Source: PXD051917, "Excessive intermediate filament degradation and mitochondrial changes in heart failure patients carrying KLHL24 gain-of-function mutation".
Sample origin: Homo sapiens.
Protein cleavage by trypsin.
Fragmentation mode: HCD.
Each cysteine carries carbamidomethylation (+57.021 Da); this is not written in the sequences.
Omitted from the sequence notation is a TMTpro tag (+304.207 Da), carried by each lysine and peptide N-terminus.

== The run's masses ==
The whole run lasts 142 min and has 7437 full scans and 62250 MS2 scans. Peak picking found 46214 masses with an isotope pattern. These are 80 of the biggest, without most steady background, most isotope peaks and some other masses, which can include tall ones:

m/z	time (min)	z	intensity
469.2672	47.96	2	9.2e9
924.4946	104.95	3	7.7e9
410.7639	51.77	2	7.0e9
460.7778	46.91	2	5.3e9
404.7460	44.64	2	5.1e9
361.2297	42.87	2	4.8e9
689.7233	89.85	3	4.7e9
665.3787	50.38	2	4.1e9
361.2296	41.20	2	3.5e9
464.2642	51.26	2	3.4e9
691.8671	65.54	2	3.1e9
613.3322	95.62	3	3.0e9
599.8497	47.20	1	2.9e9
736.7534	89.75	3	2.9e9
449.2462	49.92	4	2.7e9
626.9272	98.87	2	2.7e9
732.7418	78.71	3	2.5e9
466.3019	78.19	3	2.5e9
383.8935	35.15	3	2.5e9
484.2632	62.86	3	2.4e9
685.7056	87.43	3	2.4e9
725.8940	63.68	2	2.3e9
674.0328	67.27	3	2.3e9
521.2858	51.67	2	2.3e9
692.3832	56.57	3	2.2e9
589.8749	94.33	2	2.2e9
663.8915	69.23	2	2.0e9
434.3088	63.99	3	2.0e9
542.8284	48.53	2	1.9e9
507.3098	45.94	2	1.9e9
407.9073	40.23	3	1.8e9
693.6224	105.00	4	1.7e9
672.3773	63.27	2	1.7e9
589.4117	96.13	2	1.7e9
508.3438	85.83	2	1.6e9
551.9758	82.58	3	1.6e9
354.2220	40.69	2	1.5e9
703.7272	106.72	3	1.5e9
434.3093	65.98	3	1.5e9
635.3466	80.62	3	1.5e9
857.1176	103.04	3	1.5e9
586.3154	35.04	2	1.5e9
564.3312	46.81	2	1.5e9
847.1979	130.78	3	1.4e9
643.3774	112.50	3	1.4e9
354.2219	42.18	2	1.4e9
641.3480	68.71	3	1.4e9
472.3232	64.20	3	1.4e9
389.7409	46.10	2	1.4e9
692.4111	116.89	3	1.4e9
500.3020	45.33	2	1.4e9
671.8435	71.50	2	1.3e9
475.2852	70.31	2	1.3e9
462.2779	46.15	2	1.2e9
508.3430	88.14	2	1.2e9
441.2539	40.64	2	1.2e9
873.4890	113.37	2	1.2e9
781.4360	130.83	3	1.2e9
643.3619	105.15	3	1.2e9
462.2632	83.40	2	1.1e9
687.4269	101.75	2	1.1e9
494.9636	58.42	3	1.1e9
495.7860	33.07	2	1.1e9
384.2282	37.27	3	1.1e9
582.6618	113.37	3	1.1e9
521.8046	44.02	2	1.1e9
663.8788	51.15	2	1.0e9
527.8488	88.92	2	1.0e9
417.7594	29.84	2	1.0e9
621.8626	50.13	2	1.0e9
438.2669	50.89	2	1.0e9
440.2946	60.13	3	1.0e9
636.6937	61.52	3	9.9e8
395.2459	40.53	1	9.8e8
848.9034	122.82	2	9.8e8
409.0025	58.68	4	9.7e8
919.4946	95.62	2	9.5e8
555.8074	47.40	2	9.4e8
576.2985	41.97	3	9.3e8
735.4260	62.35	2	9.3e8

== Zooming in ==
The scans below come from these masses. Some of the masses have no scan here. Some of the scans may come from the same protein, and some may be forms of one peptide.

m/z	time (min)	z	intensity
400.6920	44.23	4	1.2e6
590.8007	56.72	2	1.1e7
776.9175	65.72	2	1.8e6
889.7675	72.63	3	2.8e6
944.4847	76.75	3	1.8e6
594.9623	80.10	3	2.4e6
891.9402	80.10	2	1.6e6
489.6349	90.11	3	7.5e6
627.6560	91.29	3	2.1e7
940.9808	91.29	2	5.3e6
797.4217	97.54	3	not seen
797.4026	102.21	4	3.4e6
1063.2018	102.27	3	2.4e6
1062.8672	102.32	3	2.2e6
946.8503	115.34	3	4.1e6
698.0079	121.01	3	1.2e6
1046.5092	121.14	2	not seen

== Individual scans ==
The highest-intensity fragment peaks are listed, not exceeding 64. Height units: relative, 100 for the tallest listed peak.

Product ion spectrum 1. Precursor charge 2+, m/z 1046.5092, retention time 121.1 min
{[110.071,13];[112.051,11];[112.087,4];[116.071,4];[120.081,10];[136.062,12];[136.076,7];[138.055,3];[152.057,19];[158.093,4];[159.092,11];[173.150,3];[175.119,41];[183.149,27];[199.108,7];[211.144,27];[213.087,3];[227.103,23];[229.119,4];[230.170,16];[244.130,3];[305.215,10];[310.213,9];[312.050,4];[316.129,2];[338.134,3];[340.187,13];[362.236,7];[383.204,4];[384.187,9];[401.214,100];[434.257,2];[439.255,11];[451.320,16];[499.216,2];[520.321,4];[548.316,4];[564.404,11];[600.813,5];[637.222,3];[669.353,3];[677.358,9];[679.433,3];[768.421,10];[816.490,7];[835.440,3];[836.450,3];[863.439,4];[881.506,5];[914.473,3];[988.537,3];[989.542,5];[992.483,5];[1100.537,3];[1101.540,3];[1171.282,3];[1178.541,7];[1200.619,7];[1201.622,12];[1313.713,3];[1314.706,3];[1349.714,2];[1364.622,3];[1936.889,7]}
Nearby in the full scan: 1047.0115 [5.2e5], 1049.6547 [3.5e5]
Interpretation: GWEWEGEWIVDPER
Estimated confidence: secure
Source protein: Myoferlin (MYOF, Q9NZM1)
Explained peaks: immonium R-NH3 (112.087); y1-NH3+ (158.093); immonium W (159.092); y1+ (175.119); cleaved tag (305.215); b1+ (362.236); y3-H2O+ (383.204); y3-NH3+ (384.187); y3+ (401.214); y4-NH3+ (499.216); a2+ (520.321); b2+ (548.316); b3+ (677.358); a4+ (835.440); b4+ (863.439); y7+ (914.473); b5+ (992.483); y9+ (1100.537); y9+ iso1 (1101.540); b7+ (1178.541); b8+ (1364.622)

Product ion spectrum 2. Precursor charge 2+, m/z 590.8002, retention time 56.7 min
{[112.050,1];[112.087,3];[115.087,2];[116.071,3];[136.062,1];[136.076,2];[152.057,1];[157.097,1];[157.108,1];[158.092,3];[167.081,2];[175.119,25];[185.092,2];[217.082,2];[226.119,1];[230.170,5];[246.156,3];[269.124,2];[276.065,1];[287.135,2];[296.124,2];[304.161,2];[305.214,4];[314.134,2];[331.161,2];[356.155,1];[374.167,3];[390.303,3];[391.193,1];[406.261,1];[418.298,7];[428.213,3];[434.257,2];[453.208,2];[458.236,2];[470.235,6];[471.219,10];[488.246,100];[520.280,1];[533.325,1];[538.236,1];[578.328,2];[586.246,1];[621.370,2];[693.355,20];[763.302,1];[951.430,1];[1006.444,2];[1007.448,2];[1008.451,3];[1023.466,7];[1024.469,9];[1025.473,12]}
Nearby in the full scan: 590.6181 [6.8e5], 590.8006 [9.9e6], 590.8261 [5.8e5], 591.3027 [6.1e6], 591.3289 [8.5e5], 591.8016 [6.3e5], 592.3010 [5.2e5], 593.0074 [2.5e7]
Interpretation: LCDPSER
Estimated confidence: secure
Source protein: Mitochondrial amidoxime reducing component 2 (MTARC2, Q969Z3)
Explained peaks: immonium R-NH3 (112.087); int. PS-CO (157.097); y1-H2O+ (157.108); y1-NH3+ (158.092); int. PS-H2O (167.081); y1+ (175.119); int. PS (185.092); int. SE (217.082); int. CD (276.065); y2-NH3+ (287.135); int. PSE-H2O (296.124); y2+ (304.161); cleaved tag (305.214); int. PSE (314.134); y3-NH3+ (374.167); a1+ (390.303); y3+ (391.193); b1+ (418.298); y4-H2O+ (470.235); y4-NH3+ (471.219); y4+ (488.246); b2+ (578.328); y5-NH3+ (586.246); b3+ (693.355); y6+ (763.302)

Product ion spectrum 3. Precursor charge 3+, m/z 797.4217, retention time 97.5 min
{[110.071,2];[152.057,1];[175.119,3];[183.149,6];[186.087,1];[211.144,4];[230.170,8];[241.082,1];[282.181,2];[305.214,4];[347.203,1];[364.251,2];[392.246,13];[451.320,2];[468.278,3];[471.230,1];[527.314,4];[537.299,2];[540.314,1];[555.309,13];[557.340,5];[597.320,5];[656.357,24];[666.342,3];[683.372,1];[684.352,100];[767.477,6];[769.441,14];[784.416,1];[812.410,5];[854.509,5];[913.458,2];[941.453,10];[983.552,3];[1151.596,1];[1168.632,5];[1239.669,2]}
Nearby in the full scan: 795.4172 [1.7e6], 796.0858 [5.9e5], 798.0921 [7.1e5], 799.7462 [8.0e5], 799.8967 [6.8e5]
Interpretation: YESQEPLAGQESPLPLATR
Estimated confidence: secure
Source protein: 182 kDa tankyrase-1-binding protein (TNKS1BP1, Q9C0C2)
Explained peaks: y1+ (175.119); int. PL-CO (183.149); int. GQ (186.087); int. PL (211.144); int. PLA (282.181); cleaved tag (305.214); y3+ (347.203); b1+ (468.278); y5-NH3+ (540.314); y5+ (557.340); b2+ (597.320); a3+ (656.357); b3-H2O+ (666.342); b3+ (684.352); y7+ (767.477); a4+ (784.416); b4+ (812.410); y8+ (854.509); a5+ (913.458); b5+ (941.453); y9+ (983.552); b7+ (1151.596); y11+ (1168.632); y12+ (1239.669)

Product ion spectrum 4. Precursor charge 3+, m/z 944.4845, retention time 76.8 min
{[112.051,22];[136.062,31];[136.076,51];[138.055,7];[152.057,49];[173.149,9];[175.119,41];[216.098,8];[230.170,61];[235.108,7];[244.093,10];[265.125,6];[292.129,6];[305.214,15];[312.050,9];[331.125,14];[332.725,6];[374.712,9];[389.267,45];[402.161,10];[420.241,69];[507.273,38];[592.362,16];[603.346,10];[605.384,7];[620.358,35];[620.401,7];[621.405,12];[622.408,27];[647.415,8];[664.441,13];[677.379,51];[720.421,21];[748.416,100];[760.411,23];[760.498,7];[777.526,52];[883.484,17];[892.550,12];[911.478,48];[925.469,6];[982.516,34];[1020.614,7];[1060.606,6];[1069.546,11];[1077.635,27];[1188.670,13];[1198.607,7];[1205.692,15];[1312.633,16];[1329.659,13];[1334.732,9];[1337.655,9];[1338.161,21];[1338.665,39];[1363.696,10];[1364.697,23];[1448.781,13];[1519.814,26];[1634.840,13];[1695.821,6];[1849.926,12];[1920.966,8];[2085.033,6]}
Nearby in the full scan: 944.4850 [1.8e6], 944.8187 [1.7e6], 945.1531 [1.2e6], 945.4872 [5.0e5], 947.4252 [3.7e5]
Interpretation: DSLGAYASQDANEQGQDLGKR
Estimated confidence: secure
Source protein: 182 kDa tankyrase-1-binding protein (TNKS1BP1, Q9C0C2)
Explained peaks: immonium Y (136.076); y1+ (175.119); int. SQ (216.098); int. AY (235.108); int. QD (244.093); int. GAY (292.129); cleaved tag (305.214); int. SQD (331.125); y3++ (332.725); y4++ (389.267); int. ASQD (402.161); b1+ (420.241); b2+ (507.273); a3+ (592.362); y8++ (603.346); b3+ (620.358); y3-NH3+ (647.415); y3+ (664.441); b4+ (677.379); a5+ (720.421); b5+ (748.416); y11++ (760.411); y4-NH3+ (760.498); y4+ (777.526); a6+ (883.484); y5+ (892.550); b6+ (911.478); y14++ (925.469); b7+ (982.516); y6+ (1020.614); y7-NH3+ (1060.606); b8+ (1069.546); y7+ (1077.635); y8-NH3+ (1188.670); y8+ (1205.692); b10+ (1312.633); y9+ (1334.732); y10+ (1448.781); y11+ (1519.814); y12+ (1634.840); y14+ (1849.926); y15+ (1920.966)

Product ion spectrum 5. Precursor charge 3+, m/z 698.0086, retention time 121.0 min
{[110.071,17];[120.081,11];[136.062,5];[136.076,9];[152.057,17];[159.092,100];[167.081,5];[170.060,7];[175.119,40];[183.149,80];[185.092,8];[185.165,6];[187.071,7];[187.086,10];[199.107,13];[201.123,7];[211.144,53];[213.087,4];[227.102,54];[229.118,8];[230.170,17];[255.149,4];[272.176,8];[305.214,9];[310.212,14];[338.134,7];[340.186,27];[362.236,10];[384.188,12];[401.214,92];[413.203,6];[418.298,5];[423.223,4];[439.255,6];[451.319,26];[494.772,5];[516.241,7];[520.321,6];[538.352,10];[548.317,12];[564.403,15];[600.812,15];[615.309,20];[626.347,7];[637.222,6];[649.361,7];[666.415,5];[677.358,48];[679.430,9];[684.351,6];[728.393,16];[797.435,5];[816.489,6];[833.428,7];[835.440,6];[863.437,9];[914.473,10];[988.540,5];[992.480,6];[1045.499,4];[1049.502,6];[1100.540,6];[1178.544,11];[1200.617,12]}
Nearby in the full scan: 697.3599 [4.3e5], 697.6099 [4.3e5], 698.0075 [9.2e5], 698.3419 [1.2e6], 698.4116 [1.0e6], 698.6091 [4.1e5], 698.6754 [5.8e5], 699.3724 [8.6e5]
The same neutral mass as scan 1, at another charge and at about the same time. Recurring here: scan 1's b3+, b4+, b5+, b7+, y1+, y3+, y7+ and y9+.
Interpretation: GWEWEGEWIVDPER
Estimated confidence: secure
Source protein: Myoferlin (MYOF, Q9NZM1)
Explained peaks: immonium W (159.092); y1+ (175.119); int. DP-CO (185.092); int. EG (187.071); int. PE-CO (199.107); int. DP (213.087); int. PE (227.102); cleaved tag (305.214); b1+ (362.236); y3-NH3+ (384.188); y3+ (401.214); y4+ (516.241); a2+ (520.321); b2+ (548.317); y5+ (615.309); a3+ (649.361); b3+ (677.358); y6+ (728.393); a4+ (835.440); b4+ (863.437); y7+ (914.473); b5+ (992.480); b6+ (1049.502); y9+ (1100.540); b7+ (1178.544)

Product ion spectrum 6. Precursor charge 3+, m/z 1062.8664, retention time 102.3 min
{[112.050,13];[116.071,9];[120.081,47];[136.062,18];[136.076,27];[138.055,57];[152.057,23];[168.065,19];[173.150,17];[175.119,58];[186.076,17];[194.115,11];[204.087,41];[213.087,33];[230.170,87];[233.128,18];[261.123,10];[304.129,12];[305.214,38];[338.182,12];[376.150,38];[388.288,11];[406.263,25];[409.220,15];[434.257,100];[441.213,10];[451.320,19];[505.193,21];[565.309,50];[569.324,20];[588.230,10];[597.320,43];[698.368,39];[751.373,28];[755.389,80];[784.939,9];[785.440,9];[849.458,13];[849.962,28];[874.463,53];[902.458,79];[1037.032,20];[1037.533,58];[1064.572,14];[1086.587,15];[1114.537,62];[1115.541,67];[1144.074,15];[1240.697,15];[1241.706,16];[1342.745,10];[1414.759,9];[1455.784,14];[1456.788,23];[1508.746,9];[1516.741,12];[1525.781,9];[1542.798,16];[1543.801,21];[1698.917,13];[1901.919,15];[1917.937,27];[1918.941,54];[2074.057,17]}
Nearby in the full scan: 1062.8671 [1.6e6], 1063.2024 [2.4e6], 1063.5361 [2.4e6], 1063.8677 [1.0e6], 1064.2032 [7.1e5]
Interpretation: EYTGFPDPYDELNTGKGEGVAYR
Estimated confidence: secure
Source protein: Myoferlin (MYOF, Q9NZM1)
Explained peaks: immonium F (120.081); immonium Y (136.076); y1+ (175.119); int. PD (213.087); int. PY-CO (233.128); int. PY (261.123); cleaved tag (305.214); y2+ (338.182); int. DPY (376.150); a1+ (406.263); y3+ (409.220); b1+ (434.257); int. PYDE (505.193); y5+ (565.309); a2+ (569.324); int. PDPYD (588.230); b2+ (597.320); b3+ (698.368); y7+ (751.373); b4+ (755.389); y12++ (784.939); y12++ iso1 (785.440); y13++ (849.458); a5+ (874.463); b5+ (902.458); y16++ (1037.032); b7+ (1114.537); b7+ iso1 (1115.541); y9+ (1240.697); y9+ iso1 (1241.706); y11+ (1455.784); y11+ iso1 (1456.788)

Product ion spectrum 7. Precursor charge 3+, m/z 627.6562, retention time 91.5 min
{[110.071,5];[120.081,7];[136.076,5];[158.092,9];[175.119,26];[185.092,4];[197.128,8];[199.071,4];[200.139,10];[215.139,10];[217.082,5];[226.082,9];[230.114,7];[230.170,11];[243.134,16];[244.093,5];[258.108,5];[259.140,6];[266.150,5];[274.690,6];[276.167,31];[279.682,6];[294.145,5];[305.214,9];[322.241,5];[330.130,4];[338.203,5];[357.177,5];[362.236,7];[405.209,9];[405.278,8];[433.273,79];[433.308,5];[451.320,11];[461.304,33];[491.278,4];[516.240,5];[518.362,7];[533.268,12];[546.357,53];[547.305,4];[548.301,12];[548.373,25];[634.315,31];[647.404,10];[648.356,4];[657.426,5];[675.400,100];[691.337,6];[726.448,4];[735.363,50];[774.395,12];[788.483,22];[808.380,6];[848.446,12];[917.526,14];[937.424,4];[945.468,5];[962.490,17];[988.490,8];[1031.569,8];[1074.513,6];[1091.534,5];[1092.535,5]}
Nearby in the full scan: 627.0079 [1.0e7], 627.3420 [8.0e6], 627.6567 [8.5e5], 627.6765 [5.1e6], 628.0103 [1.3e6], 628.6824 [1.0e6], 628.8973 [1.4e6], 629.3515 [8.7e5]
Interpretation: GVPVSEAECTAMGLR
Estimated confidence: probable
Source protein: Mitochondrial amidoxime reducing component 2 (MTARC2, Q969Z3) (or a close relative)
Explained peaks: y1-NH3+ (158.092); y1+ (175.119); cleaved tag (305.214); b1+ (362.236); a2+ (433.308); b2+ (461.304); y5+ (547.305); y6+ (648.356); b4+ (657.426); b5-H2O+ (726.448); y7+ (808.380); y8+ (937.424)
Likely also present: QLELENLTTQETR (3+, m/z 627.01): y2+ (276.167); y3+ (405.209); y4+ (533.268); b2+ (546.357); y5+ (634.315); b3+ (675.400); y6+ (735.363); b4+ (788.483); y7+ (848.446); b5+ (917.526); y8+ (962.490); b6+ (1031.569); y9+ (1091.534)

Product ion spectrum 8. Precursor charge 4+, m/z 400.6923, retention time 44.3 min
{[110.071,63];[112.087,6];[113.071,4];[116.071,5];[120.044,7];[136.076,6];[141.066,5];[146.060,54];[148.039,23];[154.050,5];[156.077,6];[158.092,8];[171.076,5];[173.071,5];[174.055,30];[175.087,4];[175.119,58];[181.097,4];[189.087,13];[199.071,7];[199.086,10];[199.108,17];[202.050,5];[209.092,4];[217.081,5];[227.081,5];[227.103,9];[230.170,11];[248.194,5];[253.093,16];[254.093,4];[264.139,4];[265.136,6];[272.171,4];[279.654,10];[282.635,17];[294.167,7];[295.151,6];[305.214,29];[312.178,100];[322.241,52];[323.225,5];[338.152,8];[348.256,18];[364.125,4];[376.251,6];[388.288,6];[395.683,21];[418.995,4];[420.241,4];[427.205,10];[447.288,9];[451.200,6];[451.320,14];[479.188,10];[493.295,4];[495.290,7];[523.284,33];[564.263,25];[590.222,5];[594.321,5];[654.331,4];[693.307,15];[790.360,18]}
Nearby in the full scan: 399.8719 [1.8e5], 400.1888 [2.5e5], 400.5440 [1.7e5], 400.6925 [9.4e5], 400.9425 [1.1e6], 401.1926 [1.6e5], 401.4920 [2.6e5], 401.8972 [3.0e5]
Interpretation: W(+31.99)ASEPEHDHR
Estimated confidence: probable
Source protein: Cytochrome c1, heme protein, mitochondrial (CYC1, P08574)
Explained peaks: immonium H (110.071); immonium R-NH3 (112.087); y1-NH3+ (158.092); y1+ (175.119); int. SE-CO (189.087); int. SE-H2O (199.071); int. EP-CO (199.108); int. EP-H2O (209.092); int. SE (217.081); int. EP (227.103); int. HD (253.093); y4++ (282.635); y2-H2O+ (294.167); y2-NH3+ (295.151); cleaved tag (305.214); y2+ (312.178); y5-H2O++ (338.152); y6++ (395.683); y3+ (427.205); y7-H2O++ (451.200); int. PEHD (479.188); a1+ (495.290); b1+ (523.284); y4+ (564.263); b2+ (594.321); y5+ (693.307); y6+ (790.360)

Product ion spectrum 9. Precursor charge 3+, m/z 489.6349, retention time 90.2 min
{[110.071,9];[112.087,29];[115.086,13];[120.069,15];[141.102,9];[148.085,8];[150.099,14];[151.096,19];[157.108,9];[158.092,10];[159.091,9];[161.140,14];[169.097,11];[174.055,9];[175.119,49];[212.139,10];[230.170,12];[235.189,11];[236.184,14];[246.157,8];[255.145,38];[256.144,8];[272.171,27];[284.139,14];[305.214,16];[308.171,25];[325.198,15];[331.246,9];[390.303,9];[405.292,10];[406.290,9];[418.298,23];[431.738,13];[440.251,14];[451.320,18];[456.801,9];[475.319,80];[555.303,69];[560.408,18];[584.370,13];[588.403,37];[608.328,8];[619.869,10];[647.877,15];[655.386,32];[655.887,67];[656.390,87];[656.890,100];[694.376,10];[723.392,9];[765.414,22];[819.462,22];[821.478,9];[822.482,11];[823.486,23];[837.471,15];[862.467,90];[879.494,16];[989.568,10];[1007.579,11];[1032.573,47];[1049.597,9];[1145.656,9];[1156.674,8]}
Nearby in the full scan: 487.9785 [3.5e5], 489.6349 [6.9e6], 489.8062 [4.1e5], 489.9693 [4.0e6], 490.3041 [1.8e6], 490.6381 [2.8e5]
Interpretation: LGLPARPWPR
Estimated confidence: secure
Source protein: Mitochondrial amidoxime reducing component 2 (MTARC2, Q969Z3)
Explained peaks: immonium R-NH3 (112.087); int. PA-CO (141.102); y1-H2O+ (157.108); y1-NH3+ (158.092); immonium W (159.091); int. PA (169.097); y1+ (175.119); y2-NH3+ (255.145); int. PW-CO (256.144); y2+ (272.171); int. PW (284.139); cleaved tag (305.214); int. PAR (325.198); a1+ (390.303); b1+ (418.298); y7-NH3++ (431.738); y7++ (440.251); b6++ (456.801); b2+ (475.319); y4+ (555.303); a3+ (560.408); b3+ (588.403); int. PARPW (608.328); y5-NH3+ (694.376); y6-NH3+ (765.414); y7-NH3+ (862.467); y7+ (879.494); y9-NH3+ (1032.573); y9+ (1049.597)

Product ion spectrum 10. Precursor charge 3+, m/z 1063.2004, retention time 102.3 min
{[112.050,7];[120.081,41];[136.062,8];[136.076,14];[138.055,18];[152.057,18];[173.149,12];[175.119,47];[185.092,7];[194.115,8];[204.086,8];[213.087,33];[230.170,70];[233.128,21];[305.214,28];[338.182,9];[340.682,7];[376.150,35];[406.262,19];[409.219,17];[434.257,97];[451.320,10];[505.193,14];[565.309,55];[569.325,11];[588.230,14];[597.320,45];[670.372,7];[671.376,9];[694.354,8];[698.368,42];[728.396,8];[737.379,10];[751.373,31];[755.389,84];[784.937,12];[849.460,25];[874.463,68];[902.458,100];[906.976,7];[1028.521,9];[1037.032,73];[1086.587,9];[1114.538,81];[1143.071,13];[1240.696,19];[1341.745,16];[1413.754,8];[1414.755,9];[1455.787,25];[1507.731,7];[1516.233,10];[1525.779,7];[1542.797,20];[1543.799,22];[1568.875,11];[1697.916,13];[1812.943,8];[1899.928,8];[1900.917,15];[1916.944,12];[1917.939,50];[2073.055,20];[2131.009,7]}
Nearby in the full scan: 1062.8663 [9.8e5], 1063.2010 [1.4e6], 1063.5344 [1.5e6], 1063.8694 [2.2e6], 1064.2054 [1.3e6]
Interpretation: EYTGFPDPYDELNTGKGEGVAYR selected as M+1
Estimated confidence: secure
Source protein: Myoferlin (MYOF, Q9NZM1)
Explained peaks: immonium F (120.081); immonium Y (136.076); y1+ (175.119); int. PD-CO (185.092); int. PD (213.087); cleaved tag (305.214); y2+ (338.182); int. DPY (376.150); a1+ (406.262); y3+ (409.219); b1+ (434.257); int. PYDE (505.193); y5+ (565.309); a2+ (569.325); int. PDPYD (588.230); b2+ (597.320); a3+ (670.372); y10++ (671.376); y6+ (694.354); b3+ (698.368); y11++ (728.396); b4-H2O+ (737.379); y7+ (751.373); b4+ (755.389); y12++ (784.937); y13++ (849.460); a5+ (874.463); b5+ (902.458); y14++ (906.976); y16-NH3++ (1028.521); y16++ (1037.032); b7+ (1114.538); y18++ (1143.071); y9+ (1240.696); y10+ (1341.745); y11+ (1455.787); y12+ (1568.875); y13+ (1697.916); y14+ (1812.943); y16+ (2073.055)

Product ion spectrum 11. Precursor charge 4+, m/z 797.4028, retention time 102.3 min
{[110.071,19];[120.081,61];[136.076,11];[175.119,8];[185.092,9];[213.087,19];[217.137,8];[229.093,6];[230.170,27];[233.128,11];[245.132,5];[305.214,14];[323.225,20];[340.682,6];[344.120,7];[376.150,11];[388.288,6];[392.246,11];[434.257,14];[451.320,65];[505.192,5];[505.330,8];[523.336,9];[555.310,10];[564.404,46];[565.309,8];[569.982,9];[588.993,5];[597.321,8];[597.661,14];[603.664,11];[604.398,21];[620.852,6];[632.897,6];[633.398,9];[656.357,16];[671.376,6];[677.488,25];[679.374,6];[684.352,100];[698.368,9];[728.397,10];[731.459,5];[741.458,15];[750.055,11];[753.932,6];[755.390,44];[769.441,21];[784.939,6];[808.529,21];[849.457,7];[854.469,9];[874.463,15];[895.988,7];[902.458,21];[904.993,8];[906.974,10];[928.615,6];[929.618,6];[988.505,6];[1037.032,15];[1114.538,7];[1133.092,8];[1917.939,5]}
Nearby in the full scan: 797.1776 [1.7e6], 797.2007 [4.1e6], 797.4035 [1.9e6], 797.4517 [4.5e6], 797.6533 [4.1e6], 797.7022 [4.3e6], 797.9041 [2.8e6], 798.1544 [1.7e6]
Same neutral mass as scan 6, at another charge and at about the same time. The peaks in common include scan 6's b4+, b5+, b7+, y1+, y5+, y12++, y13++ and y16++.
Interpretation: EYTGFPDPYDELNTGKGEGVAYR
Estimated confidence: secure
Source protein: Myoferlin (MYOF, Q9NZM1)
Explained peaks: immonium F (120.081); immonium Y (136.076); y1+ (175.119); cleaved tag (305.214); int. DPY (376.150); b1+ (434.257); int. PYDE (505.192); y5+ (565.309); b2+ (597.321); y9++ (620.852); y10++ (671.376); b3+ (698.368); y11++ (728.397); b4+ (755.390); y12++ (784.939); y13++ (849.457); a5+ (874.463); b5+ (902.458); y14++ (906.974); y15++ (988.505); y16++ (1037.032); b7+ (1114.538)

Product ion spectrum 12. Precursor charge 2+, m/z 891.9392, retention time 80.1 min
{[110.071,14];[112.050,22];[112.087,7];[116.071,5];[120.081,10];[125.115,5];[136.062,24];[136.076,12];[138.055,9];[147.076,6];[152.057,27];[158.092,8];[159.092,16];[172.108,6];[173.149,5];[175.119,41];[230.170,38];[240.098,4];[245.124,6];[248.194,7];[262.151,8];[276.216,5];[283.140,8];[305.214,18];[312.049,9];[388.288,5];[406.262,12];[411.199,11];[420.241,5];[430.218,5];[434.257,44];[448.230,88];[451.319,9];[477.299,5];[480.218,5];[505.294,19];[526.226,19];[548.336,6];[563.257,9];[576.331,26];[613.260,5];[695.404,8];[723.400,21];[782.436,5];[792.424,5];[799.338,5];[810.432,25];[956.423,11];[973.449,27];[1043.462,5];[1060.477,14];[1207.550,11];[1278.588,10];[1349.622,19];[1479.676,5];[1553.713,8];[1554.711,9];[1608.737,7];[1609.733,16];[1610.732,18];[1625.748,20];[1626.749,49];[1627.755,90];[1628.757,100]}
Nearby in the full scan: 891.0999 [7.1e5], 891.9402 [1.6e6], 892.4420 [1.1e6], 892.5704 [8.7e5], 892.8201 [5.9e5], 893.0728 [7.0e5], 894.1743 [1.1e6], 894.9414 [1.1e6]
Interpretation: EAAFSPGQQDWSR
Estimated confidence: secure
Source protein: 182 kDa tankyrase-1-binding protein (TNKS1BP1, Q9C0C2)
Explained peaks: immonium R-NH3 (112.087); immonium F (120.081); y1-NH3+ (158.092); immonium W (159.092); y1+ (175.119); y2-NH3+ (245.124); y2+ (262.151); int. PGQ (283.140); cleaved tag (305.214); a1+ (406.262); int. PGQQ (411.199); y3-H2O+ (430.218); b1+ (434.257); y3+ (448.230); a2+ (477.299); b2+ (505.294); int. PGQQD (526.226); a3+ (548.336); y4+ (563.257); b3+ (576.331); a4+ (695.404); b4+ (723.400); a5+ (782.436); b5-H2O+ (792.424); b5+ (810.432); y8-NH3+ (956.423); y8+ (973.449); y9-NH3+ (1043.462); y9+ (1060.477); y10+ (1207.550); y11+ (1278.588); y12+ (1349.622)

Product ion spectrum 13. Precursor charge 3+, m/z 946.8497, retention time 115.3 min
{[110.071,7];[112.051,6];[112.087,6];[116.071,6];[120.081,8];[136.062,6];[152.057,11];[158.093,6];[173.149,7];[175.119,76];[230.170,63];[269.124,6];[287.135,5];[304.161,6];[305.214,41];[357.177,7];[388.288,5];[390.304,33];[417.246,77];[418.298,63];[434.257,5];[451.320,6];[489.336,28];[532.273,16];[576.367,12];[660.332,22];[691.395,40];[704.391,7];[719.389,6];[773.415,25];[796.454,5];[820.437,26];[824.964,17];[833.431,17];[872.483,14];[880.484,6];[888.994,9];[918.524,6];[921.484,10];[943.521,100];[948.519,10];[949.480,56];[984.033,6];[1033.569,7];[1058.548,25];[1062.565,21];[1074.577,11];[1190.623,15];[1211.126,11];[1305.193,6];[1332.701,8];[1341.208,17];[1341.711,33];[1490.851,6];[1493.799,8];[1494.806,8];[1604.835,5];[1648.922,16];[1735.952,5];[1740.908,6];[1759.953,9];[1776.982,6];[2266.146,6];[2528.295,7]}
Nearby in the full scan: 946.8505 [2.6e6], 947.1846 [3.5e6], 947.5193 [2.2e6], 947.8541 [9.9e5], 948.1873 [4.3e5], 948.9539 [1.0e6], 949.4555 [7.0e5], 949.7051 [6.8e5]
Interpretation: IASDEEIQGTKDAVIQDLER
Estimated confidence: secure
Source protein: Palladin (PALLD, Q8WX93)
Explained peaks: immonium R-NH3 (112.087); y1-NH3+ (158.093); y1+ (175.119); y2-NH3+ (287.135); y2+ (304.161); cleaved tag (305.214); int. IQD (357.177); a1+ (390.304); y3+ (417.246); b1+ (418.298); b2+ (489.336); y4+ (532.273); b3+ (576.367); y5+ (660.332); b4+ (691.395); y6+ (773.415); y11++ (796.454); b5+ (820.437); y12++ (824.964); y7+ (872.483); y13-NH3++ (880.484); y13++ (888.994); a6+ (921.484); y8+ (943.521); b12++ (948.519); b6+ (949.480); b13++ (984.033); b14++ (1033.569); y9+ (1058.548); b7+ (1062.565); y16++ (1074.577); b8+ (1190.623); y19++ (1211.126); y10+ (1490.851); y12+ (1648.922); y13-NH3+ (1759.953); y13+ (1776.982)

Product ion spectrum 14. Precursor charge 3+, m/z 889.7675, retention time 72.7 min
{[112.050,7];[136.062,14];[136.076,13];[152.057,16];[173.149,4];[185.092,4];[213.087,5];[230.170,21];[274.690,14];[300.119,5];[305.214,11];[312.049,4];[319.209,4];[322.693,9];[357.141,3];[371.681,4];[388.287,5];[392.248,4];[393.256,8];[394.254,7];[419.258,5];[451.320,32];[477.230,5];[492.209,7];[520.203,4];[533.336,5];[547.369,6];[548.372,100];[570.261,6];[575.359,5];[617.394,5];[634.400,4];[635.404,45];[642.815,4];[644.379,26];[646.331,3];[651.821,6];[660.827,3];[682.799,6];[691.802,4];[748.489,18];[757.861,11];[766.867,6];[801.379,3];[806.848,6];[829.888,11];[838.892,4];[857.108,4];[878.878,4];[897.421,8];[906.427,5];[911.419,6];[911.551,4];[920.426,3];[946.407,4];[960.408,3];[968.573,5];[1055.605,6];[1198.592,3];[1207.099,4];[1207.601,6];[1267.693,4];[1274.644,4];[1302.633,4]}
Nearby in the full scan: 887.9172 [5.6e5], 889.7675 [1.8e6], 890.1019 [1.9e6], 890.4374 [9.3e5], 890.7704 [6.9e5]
Interpretation: NRS(+79.97)PNGESSSPDSGYLSPK
Estimated confidence: secure
Source protein: Palladin (PALLD, Q8WX93)
Explained peaks: immonium Y (136.076); int. SP (185.092); int. PD (213.087); y2++ (274.690); int. SPD (300.119); cleaved tag (305.214); b3-H3PO4++ (322.693); int. PDSG (357.141); b3++ (371.681); b1+ (419.258); y1+ (451.320); b5++ (477.230); int. PDSGY (520.203); a2+ (547.369); y2+ (548.372); b7++ (570.261); b2+ (575.359); y3-H2O+ (617.394); y3+ (635.404); b3-H3PO4+ (644.379); b10-H3PO4++ (651.821); b10-H2O++ (691.802); y4+ (748.489); b12-H3PO4++ (757.861); b13-H3PO4++ (801.379); b12++ (806.848); b14-H3PO4++ (829.888); parent-H3PO4+++ (857.108); b14++ (878.878); y15-NH3++ (906.427); b15-H3PO4++ (911.419); y5+ (911.551); b15++ (960.408); y6+ (968.573); y7+ (1055.605); y9+ (1267.693); b10-H3PO4+ (1302.633)

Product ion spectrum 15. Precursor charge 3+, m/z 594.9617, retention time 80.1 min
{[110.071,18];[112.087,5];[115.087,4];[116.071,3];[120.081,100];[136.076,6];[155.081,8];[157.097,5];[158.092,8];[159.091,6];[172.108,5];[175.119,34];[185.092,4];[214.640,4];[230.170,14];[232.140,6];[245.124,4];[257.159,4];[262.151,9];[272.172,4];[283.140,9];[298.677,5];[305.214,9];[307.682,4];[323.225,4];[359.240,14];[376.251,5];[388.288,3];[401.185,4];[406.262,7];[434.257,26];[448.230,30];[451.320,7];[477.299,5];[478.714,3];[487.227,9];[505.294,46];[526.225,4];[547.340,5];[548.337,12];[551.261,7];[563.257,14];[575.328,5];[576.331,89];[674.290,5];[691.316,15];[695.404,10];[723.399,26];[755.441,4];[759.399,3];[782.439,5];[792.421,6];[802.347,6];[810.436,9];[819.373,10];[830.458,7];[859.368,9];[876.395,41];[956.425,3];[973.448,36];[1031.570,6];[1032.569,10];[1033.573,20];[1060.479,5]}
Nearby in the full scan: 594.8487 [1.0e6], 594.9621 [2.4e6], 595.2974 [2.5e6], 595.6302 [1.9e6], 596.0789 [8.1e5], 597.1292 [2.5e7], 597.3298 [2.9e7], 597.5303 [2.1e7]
The same neutral mass as scan 12, at another charge and at about the same time. Recurring here: scan 12's b4+, b5+, y1+, y2+, y3+, y4+, y8+ and y9+.
Interpretation: EAAFSPGQQDWSR
Estimated confidence: secure
Source protein: 182 kDa tankyrase-1-binding protein (TNKS1BP1, Q9C0C2)
Explained peaks: immonium R-NH3 (112.087); immonium F (120.081); int. PG (155.081); int. SP-CO (157.097); y1-NH3+ (158.092); immonium W (159.091); y1+ (175.119); int. SP (185.092); y2-NH3+ (245.124); y2+ (262.151); int. PGQ (283.140); cleaved tag (305.214); y6-H2O++ (401.185); a1+ (406.262); b1+ (434.257); y3+ (448.230); a2+ (477.299); y8-NH3++ (478.714); y8++ (487.227); b2+ (505.294); int. PGQQD (526.225); a3+ (548.337); y4+ (563.257); b3+ (576.331); y5-NH3+ (674.290); y5+ (691.316); a4+ (695.404); b4+ (723.399); a5+ (782.439); b5-H2O+ (792.421); y6-NH3+ (802.347); b5+ (810.436); y6+ (819.373); y7-NH3+ (859.368); y7+ (876.395); y8-NH3+ (956.425); y8+ (973.448); y9+ (1060.479)

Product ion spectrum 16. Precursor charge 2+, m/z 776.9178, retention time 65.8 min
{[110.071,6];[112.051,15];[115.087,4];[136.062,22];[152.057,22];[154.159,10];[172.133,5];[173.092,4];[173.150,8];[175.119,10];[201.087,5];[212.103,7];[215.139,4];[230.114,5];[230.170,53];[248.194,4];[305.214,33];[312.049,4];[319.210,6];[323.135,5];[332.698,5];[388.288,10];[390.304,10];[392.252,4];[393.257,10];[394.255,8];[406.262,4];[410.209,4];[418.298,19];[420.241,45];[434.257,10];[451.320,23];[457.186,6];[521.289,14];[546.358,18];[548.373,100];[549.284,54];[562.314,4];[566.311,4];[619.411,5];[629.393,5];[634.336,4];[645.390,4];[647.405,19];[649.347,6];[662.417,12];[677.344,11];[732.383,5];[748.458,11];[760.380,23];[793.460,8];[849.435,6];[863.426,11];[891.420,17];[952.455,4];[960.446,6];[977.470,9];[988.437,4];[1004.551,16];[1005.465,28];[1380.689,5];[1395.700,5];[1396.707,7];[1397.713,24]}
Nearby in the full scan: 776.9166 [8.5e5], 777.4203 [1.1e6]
Interpretation: DEPNMNPK
Estimated confidence: secure
Source protein: Myoferlin (MYOF, Q9NZM1) (or a close relative)
Explained peaks: int. PN (212.103); cleaved tag (305.214); b1+ (420.241); y1+ (451.320); int. PNMN (457.186); a2+ (521.289); y2+ (548.373); b2+ (549.284); y3-NH3+ (645.390); y3+ (662.417); a4+ (732.383); b4+ (760.380); y4+ (793.460); a5+ (863.426); b5+ (891.420); a6+ (977.470); b6-NH3+ (988.437); y6+ (1004.551); b6+ (1005.465)

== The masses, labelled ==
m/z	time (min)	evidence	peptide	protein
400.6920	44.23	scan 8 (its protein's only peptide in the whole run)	W(+31.99)ASEPEHDHR	CYC1 (rests on one peptide)
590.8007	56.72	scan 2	LCDPSER	MTARC2
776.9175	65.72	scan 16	DEPNMNPK	MYOF (or a close relative)
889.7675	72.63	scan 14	NRS(+79.97)PNGESSSPDSGYLSPK	PALLD
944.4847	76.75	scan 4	DSLGAYASQDANEQGQDLGKR	TNKS1BP1
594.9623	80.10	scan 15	EAAFSPGQQDWSR	TNKS1BP1
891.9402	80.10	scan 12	EAAFSPGQQDWSR	TNKS1BP1
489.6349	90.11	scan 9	LGLPARPWPR	MTARC2
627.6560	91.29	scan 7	GVPVSEAECTAMGLR	MTARC2 (or a close relative)
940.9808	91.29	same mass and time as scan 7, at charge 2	GVPVSEAECTAMGLR	MTARC2 (or a close relative)
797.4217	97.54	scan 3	YESQEPLAGQESPLPLATR	TNKS1BP1
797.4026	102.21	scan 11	EYTGFPDPYDELNTGKGEGVAYR	MYOF
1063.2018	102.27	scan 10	EYTGFPDPYDELNTGKGEGVAYR selected as M+1	MYOF
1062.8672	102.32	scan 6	EYTGFPDPYDELNTGKGEGVAYR	MYOF
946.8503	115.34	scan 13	IASDEEIQGTKDAVIQDLER	PALLD
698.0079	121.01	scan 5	GWEWEGEWIVDPER	MYOF
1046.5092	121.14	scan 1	GWEWEGEWIVDPER	MYOF

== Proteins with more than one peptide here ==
- Scans 1, 5, 6, 10, 11 and 16: 3 peptides of Myoferlin (MYOF, Q9NZM1). These scans cover residues 512-534, 904-917 and 1988-1995 of its 2061 residues. 1 of the peptides could also come from a close relative.
- Scans 2, 7 and 9: 3 peptides of Mitochondrial amidoxime reducing component 2 (MTARC2, Q969Z3). These scans cover residues 12-21, 70-84 and 298-304 of its 335 residues. 1 of the peptides could also come from a close relative.
- Scans 3, 4, 12 and 15: 3 peptides of 182 kDa tankyrase-1-binding protein (TNKS1BP1, Q9C0C2). These scans cover residues 590-608, 892-912 and 1099-1111 of its 1729 residues.
- Scans 13 and 14: 2 peptides of Palladin (PALLD, Q8WX93). These scans cover residues 190-208 and 891-910 of its 1383 residues.